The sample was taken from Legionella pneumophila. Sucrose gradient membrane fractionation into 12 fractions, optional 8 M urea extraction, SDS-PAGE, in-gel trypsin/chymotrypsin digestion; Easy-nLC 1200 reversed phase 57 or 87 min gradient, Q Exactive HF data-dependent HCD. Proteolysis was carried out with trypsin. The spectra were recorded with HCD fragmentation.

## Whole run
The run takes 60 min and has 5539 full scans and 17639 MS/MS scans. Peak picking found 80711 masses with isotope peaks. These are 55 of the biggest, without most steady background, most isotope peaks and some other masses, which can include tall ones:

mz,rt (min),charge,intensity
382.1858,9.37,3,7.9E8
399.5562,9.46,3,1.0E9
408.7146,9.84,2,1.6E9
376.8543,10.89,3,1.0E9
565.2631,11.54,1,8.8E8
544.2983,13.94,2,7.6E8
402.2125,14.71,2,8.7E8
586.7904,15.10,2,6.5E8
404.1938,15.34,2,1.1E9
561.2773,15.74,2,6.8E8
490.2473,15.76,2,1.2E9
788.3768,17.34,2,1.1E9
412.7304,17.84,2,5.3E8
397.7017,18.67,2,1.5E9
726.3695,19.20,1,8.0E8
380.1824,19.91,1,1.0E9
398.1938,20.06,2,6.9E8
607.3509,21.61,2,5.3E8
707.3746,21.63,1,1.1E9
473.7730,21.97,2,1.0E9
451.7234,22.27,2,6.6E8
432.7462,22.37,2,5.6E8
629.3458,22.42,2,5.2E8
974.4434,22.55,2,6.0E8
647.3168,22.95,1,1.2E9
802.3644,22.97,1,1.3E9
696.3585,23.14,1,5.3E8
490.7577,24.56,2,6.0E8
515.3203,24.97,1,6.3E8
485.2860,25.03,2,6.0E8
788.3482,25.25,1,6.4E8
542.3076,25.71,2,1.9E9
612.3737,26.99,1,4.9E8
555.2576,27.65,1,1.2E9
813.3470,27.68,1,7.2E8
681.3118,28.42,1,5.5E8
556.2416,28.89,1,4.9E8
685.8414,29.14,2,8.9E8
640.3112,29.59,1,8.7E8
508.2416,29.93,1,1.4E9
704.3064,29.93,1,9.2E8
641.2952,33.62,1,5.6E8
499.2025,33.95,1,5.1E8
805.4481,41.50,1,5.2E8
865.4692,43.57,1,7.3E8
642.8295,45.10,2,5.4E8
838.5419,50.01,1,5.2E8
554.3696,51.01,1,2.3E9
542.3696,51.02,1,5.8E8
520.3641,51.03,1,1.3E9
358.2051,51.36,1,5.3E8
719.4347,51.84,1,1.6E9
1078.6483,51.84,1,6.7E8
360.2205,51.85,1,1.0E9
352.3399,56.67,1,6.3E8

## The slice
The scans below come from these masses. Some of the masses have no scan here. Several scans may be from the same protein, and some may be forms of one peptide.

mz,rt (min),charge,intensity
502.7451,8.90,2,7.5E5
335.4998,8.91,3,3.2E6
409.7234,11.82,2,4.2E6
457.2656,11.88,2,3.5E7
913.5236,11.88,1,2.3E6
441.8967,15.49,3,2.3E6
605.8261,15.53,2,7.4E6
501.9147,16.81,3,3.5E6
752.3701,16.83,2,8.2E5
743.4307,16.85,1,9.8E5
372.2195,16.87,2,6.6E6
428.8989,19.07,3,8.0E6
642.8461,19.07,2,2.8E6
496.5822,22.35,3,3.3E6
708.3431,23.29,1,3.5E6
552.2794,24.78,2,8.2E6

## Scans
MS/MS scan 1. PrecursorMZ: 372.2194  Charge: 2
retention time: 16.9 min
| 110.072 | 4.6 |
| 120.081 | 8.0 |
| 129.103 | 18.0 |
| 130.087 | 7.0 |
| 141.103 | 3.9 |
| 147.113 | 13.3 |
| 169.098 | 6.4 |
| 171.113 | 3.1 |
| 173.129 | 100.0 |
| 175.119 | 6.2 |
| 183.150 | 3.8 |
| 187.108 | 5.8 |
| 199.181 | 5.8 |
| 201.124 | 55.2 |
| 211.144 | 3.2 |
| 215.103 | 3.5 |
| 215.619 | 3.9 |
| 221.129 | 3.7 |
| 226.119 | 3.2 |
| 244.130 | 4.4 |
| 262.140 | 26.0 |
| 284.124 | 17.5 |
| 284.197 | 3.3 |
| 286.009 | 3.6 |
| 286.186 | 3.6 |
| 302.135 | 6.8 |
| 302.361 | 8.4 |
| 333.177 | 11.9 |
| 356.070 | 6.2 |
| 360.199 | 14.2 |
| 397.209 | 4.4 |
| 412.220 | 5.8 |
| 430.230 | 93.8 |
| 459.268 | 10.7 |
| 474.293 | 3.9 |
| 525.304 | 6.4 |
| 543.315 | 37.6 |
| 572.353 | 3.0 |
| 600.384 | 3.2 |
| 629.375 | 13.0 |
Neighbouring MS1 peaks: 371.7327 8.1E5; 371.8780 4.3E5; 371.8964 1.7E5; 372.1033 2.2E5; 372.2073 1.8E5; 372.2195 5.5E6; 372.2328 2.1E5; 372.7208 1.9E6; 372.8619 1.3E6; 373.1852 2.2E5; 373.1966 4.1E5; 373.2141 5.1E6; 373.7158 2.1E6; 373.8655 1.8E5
Fragment ions:
y1: 147.113
y2: 262.140
y3: 333.177
y4: 430.230
y4(2+): 215.619
y5: 543.315
b2: 201.124
y1-H2O: 129.103
y1-NH3: 130.087
y2-H2O: 244.130
y4-H2O: 412.220
y5-H2O: 525.304
a2: 173.129
int PA-CO: 141.103
int PA: 169.098
int IP-CO: 183.150
int IP: 211.144
int PAD: 284.124
int IPAD: 397.209
Proposed sequence: SLIPADK, firm, 99%
Protein: Electron transfer flavoprotein-ubiquinone oxidoreductase (JBJ86_02290, A0AAN5SZP2)

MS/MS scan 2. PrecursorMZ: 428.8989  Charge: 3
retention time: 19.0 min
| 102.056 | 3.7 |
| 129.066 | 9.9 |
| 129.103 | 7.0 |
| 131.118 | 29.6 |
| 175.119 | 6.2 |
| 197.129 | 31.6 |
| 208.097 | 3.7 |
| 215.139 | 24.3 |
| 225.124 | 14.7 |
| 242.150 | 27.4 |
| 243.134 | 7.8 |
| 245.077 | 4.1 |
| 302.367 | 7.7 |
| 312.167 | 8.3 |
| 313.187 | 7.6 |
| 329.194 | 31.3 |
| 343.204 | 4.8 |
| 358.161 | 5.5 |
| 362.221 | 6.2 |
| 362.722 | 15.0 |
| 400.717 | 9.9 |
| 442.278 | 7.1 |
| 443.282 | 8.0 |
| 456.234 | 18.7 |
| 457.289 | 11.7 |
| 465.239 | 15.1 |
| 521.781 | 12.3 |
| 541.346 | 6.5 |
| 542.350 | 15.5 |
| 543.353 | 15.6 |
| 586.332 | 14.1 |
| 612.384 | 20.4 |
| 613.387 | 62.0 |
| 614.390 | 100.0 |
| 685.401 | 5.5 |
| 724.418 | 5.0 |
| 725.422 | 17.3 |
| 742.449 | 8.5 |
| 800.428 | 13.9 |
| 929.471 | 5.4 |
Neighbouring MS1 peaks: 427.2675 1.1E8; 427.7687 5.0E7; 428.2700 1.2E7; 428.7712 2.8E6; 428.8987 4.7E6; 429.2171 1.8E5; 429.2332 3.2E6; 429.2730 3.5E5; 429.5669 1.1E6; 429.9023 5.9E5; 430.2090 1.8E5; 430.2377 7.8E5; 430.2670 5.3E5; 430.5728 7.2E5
Fragment ions:
y1: 175.119
y3: 329.194
y4: 457.289
y5: 586.332
y6: 685.401
y6(2+): 343.204
y7: 800.428
y7(2+): 400.717
y8: 929.471
y8(2+): 465.239
y9(2+): 521.781
b2: 243.134
y3-NH3: 312.167
y8-H2O(2+): 456.234
b2-H2O: 225.124
a1: 102.056
a2: 215.139
int IED: 358.161
Proposed sequence: EIIEDVEKGPR, firm, 99%
Protein: Electron transfer flavoprotein-ubiquinone oxidoreductase (JBJ86_02290, A0AAN5SZP2)

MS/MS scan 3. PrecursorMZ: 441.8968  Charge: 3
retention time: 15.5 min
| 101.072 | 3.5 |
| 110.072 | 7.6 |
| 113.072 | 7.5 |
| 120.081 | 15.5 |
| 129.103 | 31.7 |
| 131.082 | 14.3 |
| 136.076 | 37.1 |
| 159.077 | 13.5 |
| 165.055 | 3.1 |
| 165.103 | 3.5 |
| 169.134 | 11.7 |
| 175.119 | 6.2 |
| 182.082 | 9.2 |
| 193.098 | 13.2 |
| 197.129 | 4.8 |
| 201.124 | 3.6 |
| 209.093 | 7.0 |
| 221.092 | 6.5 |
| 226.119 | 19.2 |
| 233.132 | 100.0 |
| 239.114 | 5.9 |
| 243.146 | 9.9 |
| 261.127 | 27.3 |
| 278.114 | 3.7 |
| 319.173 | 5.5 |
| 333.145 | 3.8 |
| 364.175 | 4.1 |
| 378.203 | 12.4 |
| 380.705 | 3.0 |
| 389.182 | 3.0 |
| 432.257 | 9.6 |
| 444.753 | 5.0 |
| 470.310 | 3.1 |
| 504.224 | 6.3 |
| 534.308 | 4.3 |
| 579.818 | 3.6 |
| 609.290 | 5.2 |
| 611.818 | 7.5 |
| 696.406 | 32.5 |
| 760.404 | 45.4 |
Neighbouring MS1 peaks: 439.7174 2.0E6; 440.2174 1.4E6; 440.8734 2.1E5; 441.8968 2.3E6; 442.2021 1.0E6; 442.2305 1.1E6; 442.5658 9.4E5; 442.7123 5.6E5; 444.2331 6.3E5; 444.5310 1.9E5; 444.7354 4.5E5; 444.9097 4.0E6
Fragment ions:
y1: 175.119
y4: 534.308
y6: 760.404
y6(2+): 380.705
y7(2+): 444.753
y10(2+): 611.818
b2: 159.077
y4-CH4SO: 470.310
y6-CH4SO: 696.406
y10-CH4SO(2+): 579.818
a2: 131.082
immonium Y: 136.076
Proposed sequence: TGYNKPEVM(+15.99)LR, firm, 99%
Protein: Putative auto-transporter adhesin head GIN domain-containing protein (JBJ86_04065, A0AAN5PFL7)

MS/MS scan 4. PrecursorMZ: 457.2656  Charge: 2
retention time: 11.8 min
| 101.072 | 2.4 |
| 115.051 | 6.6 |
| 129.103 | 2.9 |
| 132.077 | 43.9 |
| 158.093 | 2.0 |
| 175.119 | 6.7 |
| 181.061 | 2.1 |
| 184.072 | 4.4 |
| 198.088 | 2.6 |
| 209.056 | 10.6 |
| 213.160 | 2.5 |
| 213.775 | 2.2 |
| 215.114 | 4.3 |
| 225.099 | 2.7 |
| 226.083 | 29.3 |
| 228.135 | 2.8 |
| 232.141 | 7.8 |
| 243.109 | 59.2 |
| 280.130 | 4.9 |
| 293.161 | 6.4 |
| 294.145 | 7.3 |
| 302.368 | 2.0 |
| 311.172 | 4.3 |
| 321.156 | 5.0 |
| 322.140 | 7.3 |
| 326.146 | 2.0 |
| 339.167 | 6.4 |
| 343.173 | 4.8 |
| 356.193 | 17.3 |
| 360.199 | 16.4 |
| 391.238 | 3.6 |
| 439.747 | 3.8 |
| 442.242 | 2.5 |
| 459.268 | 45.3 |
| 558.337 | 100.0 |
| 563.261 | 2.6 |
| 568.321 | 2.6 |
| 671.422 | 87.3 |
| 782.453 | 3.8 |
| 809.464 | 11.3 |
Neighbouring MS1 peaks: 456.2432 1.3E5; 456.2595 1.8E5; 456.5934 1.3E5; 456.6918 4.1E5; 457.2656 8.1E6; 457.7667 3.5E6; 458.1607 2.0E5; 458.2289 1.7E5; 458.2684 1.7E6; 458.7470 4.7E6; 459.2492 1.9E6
Fragment ions:
y1: 175.119
y2: 232.141
y3: 360.199
y4: 459.268
y5: 558.337
y6: 671.422
b2: 243.109
b3: 356.193
y1-NH3: 158.093
y3-NH3: 343.173
y4-NH3: 442.242
y7-NH3: 782.453
b2-H2O: 225.099
b2-NH3: 226.083
b3-NH3: 339.167
a2: 215.114
int IV: 213.160
int VQ: 228.135
immonium Q: 101.072
Proposed sequence: NQIVVQGR, firm, 99%
Protein: Putative auto-transporter adhesin head GIN domain-containing protein (JBJ86_04065, A0AAN5PFL7)

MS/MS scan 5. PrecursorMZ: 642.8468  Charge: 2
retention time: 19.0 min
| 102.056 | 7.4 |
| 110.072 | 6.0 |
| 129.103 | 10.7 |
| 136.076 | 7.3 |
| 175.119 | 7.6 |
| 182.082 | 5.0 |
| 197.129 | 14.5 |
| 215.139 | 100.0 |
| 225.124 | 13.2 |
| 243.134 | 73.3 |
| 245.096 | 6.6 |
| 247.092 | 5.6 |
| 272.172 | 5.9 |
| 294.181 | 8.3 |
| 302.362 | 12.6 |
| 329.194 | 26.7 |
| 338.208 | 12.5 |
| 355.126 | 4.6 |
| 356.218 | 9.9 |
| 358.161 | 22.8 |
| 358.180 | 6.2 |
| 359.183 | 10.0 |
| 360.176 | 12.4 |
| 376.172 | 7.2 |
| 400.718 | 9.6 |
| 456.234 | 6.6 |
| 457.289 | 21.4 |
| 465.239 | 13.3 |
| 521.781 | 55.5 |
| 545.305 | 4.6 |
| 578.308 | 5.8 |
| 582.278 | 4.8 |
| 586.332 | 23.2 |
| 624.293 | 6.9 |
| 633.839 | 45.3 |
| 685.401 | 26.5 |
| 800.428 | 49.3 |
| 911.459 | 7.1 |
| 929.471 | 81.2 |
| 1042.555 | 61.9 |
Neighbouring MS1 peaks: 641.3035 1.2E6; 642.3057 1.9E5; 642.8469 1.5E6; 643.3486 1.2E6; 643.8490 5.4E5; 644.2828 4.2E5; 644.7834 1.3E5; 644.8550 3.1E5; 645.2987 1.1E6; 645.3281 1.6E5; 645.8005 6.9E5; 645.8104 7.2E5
The same neutral mass as scan 2, at another charge and at about the same time. Shared peaks include scan 2's y4, y5, y6, y7, y7(2+), y8, y8(2+) and y9(2+).
Fragment ions:
y1: 175.119
y2: 272.172
y3: 329.194
y4: 457.289
y5: 586.332
y6: 685.401
y7: 800.428
y7(2+): 400.718
y8: 929.471
y8(2+): 465.239
y9: 1042.555
y9(2+): 521.781
b2: 243.134
b3: 356.218
y8-H2O: 911.459
y8-H2O(2+): 456.234
b2-H2O: 225.124
b3-H2O: 338.208
b5-H2O: 582.278
a1: 102.056
a2: 215.139
prec-H2O(2+): 633.839
int IED: 358.161
Proposed sequence: EIIEDVEKGPR, firm, 99%
Protein: Electron transfer flavoprotein-ubiquinone oxidoreductase (JBJ86_02290, A0AAN5SZP2)

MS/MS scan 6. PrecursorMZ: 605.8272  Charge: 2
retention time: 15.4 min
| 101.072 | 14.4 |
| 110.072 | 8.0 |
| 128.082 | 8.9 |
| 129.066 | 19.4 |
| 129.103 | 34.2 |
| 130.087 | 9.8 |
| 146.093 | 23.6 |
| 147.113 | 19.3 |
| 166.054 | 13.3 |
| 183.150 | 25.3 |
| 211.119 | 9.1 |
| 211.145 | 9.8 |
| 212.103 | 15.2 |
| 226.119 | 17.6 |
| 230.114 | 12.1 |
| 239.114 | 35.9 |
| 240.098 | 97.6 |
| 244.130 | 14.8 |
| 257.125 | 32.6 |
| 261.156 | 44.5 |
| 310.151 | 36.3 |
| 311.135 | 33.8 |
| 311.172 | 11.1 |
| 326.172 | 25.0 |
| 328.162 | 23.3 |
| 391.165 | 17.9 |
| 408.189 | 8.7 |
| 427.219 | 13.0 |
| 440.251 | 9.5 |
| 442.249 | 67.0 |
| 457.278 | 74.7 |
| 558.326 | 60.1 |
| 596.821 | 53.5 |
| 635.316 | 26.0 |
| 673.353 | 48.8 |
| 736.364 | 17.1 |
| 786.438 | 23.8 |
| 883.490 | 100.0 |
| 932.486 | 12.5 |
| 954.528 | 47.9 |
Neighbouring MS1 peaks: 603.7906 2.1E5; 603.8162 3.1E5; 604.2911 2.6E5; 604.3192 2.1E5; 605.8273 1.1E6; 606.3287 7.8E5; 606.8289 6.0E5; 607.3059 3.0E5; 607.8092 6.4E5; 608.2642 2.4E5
Fragment ions:
y1: 147.113
y2: 261.156
y4: 457.278
y5: 558.326
y6: 673.353
y7: 786.438
y8: 883.490
y8(2+): 442.249
y9: 954.528
b2: 257.125
b3: 328.162
y1-H2O: 129.103
y1-NH3: 130.087
y2-NH3: 244.130
y4-NH3: 440.251
b2-H2O: 239.114
b2-NH3: 240.098
b3-H2O: 310.151
b3-NH3: 311.135
b4-NH3: 408.189
b6-H2O: 635.316
b7-H2O: 736.364
b9-H2O: 932.486
a1: 101.072
prec-H2O(2+): 596.821
int PL-CO: 183.150
int PL: 211.145
int PVN: 311.172
int PLD: 326.172
int PLDT: 427.219
Proposed sequence: QQAPLDTPVNK, firm, 99%
Protein: Electron transfer flavoprotein-ubiquinone oxidoreductase (JBJ86_02290, A0AAN5SZP2)

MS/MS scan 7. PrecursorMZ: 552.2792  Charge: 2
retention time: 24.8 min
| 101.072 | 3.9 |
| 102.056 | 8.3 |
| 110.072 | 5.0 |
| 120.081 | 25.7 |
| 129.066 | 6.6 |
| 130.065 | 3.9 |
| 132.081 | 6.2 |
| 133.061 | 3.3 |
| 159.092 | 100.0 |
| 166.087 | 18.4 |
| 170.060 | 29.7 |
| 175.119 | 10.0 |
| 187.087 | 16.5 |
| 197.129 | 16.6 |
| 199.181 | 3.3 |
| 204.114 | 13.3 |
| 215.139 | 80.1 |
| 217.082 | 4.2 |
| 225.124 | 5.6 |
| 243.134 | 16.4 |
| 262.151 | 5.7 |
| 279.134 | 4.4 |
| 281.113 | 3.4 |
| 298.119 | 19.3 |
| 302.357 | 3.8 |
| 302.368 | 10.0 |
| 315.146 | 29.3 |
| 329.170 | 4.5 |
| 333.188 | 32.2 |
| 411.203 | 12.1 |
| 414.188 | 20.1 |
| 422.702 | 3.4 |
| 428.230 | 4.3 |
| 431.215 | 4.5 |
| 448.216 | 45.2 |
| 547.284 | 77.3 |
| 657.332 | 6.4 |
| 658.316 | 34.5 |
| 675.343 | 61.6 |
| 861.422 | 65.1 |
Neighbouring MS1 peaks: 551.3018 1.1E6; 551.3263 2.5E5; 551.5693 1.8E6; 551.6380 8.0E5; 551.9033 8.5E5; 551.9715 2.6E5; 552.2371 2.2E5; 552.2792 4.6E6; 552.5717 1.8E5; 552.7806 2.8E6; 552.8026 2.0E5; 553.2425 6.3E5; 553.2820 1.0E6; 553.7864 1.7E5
Fragment ions:
y1: 175.119
y2: 262.151
y3: 333.188
y4: 448.216
y5: 547.284
y6: 675.343
y7: 861.422
y7(2+): 431.215
b2: 243.134
y6-H2O: 657.332
y6-NH3: 658.316
y6-H2O(2+): 329.170
y7-NH3(2+): 422.702
b2-H2O: 225.124
b3-H2O: 411.203
a1: 102.056
a2: 215.139
int WQ: 315.146
int IWQ: 428.230
immonium Q: 101.072
immonium W: 159.092
Proposed sequence: EIWQVDASR, firm, 99%
Protein: Electron transfer flavoprotein-ubiquinone oxidoreductase (JBJ86_02290, A0AAN5SZP2)

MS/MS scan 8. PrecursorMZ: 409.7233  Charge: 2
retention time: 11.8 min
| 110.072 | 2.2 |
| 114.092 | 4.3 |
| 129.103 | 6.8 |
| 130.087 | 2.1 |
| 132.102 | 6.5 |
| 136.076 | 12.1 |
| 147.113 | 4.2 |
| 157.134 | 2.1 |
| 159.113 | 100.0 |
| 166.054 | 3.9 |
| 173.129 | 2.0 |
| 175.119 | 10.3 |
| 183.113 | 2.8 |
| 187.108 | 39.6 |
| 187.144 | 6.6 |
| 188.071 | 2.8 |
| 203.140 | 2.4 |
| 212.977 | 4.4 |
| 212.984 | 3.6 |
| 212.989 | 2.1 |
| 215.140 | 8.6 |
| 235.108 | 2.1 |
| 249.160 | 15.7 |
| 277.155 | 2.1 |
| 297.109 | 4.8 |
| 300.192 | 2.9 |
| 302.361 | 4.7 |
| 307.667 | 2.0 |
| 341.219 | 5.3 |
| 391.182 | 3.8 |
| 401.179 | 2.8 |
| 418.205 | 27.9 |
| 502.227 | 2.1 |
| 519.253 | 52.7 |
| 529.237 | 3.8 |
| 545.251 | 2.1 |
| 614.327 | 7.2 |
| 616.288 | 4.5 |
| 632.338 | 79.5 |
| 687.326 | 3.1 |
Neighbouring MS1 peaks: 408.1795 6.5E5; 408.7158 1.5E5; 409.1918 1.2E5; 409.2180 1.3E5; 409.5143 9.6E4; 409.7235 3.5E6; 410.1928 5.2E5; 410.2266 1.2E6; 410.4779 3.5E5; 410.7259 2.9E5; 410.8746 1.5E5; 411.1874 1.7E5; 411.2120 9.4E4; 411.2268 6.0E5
Fragment ions:
y1: 175.119
y4: 418.205
y5: 519.253
y6: 632.338
b2: 187.108
b3: 300.192
y4-NH3: 401.179
y5-NH3: 502.227
y6-H2O: 614.327
y6-H2O(2+): 307.667
a2: 159.113
int LT-CO: 187.144
int LT: 215.140
Proposed sequence: SVLTGGER, good, 95%
Protein: Electron transfer flavoprotein-ubiquinone oxidoreductase (JBJ86_02290, A0AAN5SZP2)

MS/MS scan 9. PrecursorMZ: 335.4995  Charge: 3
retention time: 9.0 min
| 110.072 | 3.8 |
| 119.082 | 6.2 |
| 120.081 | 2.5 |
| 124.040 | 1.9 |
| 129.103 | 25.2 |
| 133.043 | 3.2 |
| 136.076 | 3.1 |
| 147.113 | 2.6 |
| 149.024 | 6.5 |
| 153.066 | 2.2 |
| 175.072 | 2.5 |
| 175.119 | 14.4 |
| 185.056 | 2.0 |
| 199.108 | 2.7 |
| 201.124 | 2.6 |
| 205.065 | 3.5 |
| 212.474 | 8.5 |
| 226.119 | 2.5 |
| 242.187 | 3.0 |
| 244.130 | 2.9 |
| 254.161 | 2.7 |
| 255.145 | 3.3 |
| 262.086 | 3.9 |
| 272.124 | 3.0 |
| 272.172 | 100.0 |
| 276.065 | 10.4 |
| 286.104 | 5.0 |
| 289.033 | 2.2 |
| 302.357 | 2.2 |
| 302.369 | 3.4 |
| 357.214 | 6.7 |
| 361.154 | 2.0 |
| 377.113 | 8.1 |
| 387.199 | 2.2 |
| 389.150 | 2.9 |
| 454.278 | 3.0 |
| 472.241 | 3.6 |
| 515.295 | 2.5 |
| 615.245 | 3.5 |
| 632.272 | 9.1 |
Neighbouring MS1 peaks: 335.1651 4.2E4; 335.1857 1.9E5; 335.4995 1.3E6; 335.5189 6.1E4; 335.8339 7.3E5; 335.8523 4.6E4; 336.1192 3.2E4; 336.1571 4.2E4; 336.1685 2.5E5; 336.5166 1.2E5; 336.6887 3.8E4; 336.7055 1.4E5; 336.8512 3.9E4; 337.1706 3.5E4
Fragment ions:
y1: 175.119
y2: 272.172
y3: 387.199
y4: 515.295
b2: 262.086
b3: 377.113
y2-H2O: 254.161
y2-NH3: 255.145
int IK: 242.187
int KD: 244.130
int C(+57.02)D: 276.065
int DIK: 357.214
int C(+57.02)DI: 389.150
int DIKD: 472.241
immonium C(cam): 133.043
Proposed sequence: TC(+57.02)DIKDPR, firm, 99%
Protein: Electron transfer flavoprotein-ubiquinone oxidoreductase (JBJ86_02290, A0AAN5SZP2)

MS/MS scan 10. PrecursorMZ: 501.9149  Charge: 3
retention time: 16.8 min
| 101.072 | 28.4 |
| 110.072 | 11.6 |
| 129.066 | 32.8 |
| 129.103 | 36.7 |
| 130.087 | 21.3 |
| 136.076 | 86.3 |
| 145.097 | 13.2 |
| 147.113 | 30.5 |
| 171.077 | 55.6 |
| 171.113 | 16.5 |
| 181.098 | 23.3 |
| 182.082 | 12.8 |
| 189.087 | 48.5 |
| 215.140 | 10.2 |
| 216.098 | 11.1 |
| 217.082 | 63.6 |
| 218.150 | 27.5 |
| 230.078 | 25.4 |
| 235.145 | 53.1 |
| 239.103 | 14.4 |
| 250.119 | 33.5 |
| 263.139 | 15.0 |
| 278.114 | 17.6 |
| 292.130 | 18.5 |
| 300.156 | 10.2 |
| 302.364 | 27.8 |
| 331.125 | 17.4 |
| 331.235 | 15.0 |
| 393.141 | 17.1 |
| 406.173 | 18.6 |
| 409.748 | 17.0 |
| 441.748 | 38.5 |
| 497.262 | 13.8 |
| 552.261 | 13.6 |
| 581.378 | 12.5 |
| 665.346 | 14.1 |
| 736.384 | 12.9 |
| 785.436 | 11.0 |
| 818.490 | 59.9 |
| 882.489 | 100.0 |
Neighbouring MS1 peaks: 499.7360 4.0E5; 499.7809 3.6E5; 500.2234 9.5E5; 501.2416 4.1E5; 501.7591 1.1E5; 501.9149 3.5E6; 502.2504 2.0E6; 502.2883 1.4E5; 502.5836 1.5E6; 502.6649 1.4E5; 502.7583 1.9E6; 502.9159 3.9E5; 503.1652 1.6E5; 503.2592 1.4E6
Fragment ions:
y1: 147.113
y2: 218.150
y3: 331.235
y5: 581.378
y7: 785.436
y8: 882.489
y8(2+): 441.748
b2: 217.082
b3: 331.125
y1-H2O: 129.103
y1-NH3: 130.087
y8-CH4SO: 818.490
y8-CH4SO(2+): 409.748
y9-NH3(2+): 497.262
a2: 189.087
int DN: 230.078
int NY-CO: 250.119
int NY: 278.114
int YQ: 292.130
int DNY: 393.141
int NYQ: 406.173
int PGM(+15.99)HL: 552.261
int PGM(+15.99)HLL: 665.346
immonium Q: 101.072
immonium H: 110.072
immonium Y: 136.076
Proposed sequence: TDNYQPGM(+15.99)HLLAK, firm, 99%
Protein: Electron transfer flavoprotein-ubiquinone oxidoreductase (JBJ86_02290, A0AAN5SZP2)

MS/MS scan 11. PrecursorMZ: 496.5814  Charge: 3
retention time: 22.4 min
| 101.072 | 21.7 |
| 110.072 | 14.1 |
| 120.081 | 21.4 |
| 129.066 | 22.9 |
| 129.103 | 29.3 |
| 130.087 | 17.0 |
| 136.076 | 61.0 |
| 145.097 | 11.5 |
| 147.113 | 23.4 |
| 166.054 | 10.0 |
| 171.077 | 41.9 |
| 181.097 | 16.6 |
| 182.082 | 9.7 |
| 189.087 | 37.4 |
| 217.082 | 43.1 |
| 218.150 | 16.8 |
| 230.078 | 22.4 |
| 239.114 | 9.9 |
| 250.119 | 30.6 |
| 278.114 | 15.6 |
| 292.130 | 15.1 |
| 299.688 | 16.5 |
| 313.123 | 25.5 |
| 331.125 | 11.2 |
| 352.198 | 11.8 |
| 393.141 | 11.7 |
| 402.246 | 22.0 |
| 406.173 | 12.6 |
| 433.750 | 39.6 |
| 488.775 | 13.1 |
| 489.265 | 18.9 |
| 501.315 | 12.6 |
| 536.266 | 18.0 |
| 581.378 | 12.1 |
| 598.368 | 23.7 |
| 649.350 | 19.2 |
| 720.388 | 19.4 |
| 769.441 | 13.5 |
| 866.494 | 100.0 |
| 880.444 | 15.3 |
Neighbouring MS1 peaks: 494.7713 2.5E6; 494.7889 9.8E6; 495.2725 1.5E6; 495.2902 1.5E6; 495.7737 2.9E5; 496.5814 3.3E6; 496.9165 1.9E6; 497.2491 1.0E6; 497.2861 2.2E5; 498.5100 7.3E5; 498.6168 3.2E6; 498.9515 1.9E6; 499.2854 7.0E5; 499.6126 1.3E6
Relative to scan 10, this peptide measures about 16.00 Da lighter. Recurring here: that scan's b2, b3, y1, y2 and y5. Moved by the same mass, divided by the ion's charge: that scan's y7 to 769.441, y8 to 866.494, y8(2+) to 433.750.
Fragment ions:
y1: 147.113
y2: 218.150
y5: 581.378
y7: 769.441
y8: 866.494
y8(2+): 433.750
b2: 217.082
b3: 331.125
y1-H2O: 129.103
y1-NH3: 130.087
y9-NH3(2+): 489.265
a2: 189.087
int DN: 230.078
int NY-CO: 250.119
int NY: 278.114
int YQ: 292.130
int DNY: 393.141
int NYQ: 406.173
int PGMHL: 536.266
int PGMHLL: 649.350
immonium Q: 101.072
immonium H: 110.072
immonium Y: 136.076
Proposed sequence: TDNYQPGMHLLAK, firm, 99%
Protein: Electron transfer flavoprotein-ubiquinone oxidoreductase (JBJ86_02290, A0AAN5SZP2)

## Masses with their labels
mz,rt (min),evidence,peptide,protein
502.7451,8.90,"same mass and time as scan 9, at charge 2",TC(+57.02)DIKDPR,Electron transfer flavoprotein-ubiquinone oxidoreductase (A0AAN5SZP2)
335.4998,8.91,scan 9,TC(+57.02)DIKDPR,Electron transfer flavoprotein-ubiquinone oxidoreductase (A0AAN5SZP2)
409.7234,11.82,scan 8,SVLTGGER,Electron transfer flavoprotein-ubiquinone oxidoreductase (A0AAN5SZP2)
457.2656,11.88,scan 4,NQIVVQGR,Putative auto-transporter adhesin head GIN domain-containing protein (A0AAN5PFL7)
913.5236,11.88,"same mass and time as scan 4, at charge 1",NQIVVQGR,Putative auto-transporter adhesin head GIN domain-containing protein (A0AAN5PFL7)
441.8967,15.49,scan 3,TGYNKPEVM(+15.99)LR,Putative auto-transporter adhesin head GIN domain-containing protein (A0AAN5PFL7)
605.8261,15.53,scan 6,QQAPLDTPVNK,Electron transfer flavoprotein-ubiquinone oxidoreductase (A0AAN5SZP2)
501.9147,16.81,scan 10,TDNYQPGM(+15.99)HLLAK,Electron transfer flavoprotein-ubiquinone oxidoreductase (A0AAN5SZP2)
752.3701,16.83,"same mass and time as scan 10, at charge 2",TDNYQPGM(+15.99)HLLAK,Electron transfer flavoprotein-ubiquinone oxidoreductase (A0AAN5SZP2)
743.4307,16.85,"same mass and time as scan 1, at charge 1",SLIPADK,Electron transfer flavoprotein-ubiquinone oxidoreductase (A0AAN5SZP2)
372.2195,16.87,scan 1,SLIPADK,Electron transfer flavoprotein-ubiquinone oxidoreductase (A0AAN5SZP2)
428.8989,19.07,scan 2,EIIEDVEKGPR,Electron transfer flavoprotein-ubiquinone oxidoreductase (A0AAN5SZP2)
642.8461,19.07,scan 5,EIIEDVEKGPR,Electron transfer flavoprotein-ubiquinone oxidoreductase (A0AAN5SZP2)
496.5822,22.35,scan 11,TDNYQPGMHLLAK,Electron transfer flavoprotein-ubiquinone oxidoreductase (A0AAN5SZP2)
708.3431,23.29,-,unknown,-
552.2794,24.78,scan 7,EIWQVDASR,Electron transfer flavoprotein-ubiquinone oxidoreductase (A0AAN5SZP2)

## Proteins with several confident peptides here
- Scans 1, 2, 5, 6, 7, 8, 9, 10 and 11: 7 peptides of Electron transfer flavoprotein-ubiquinone oxidoreductase (JBJ86_02290, A0AAN5SZP2). These scans cover residues 72-82, 164-176, 213-221, 285-292, 422-428, 494-504 and 517-524 of its 543 residues.
- Scans 3 and 4: 2 peptides of Putative auto-transporter adhesin head GIN domain-containing protein (JBJ86_04065, A0AAN5PFL7). These scans cover residues 48-55 and 62-72 of its 320 residues.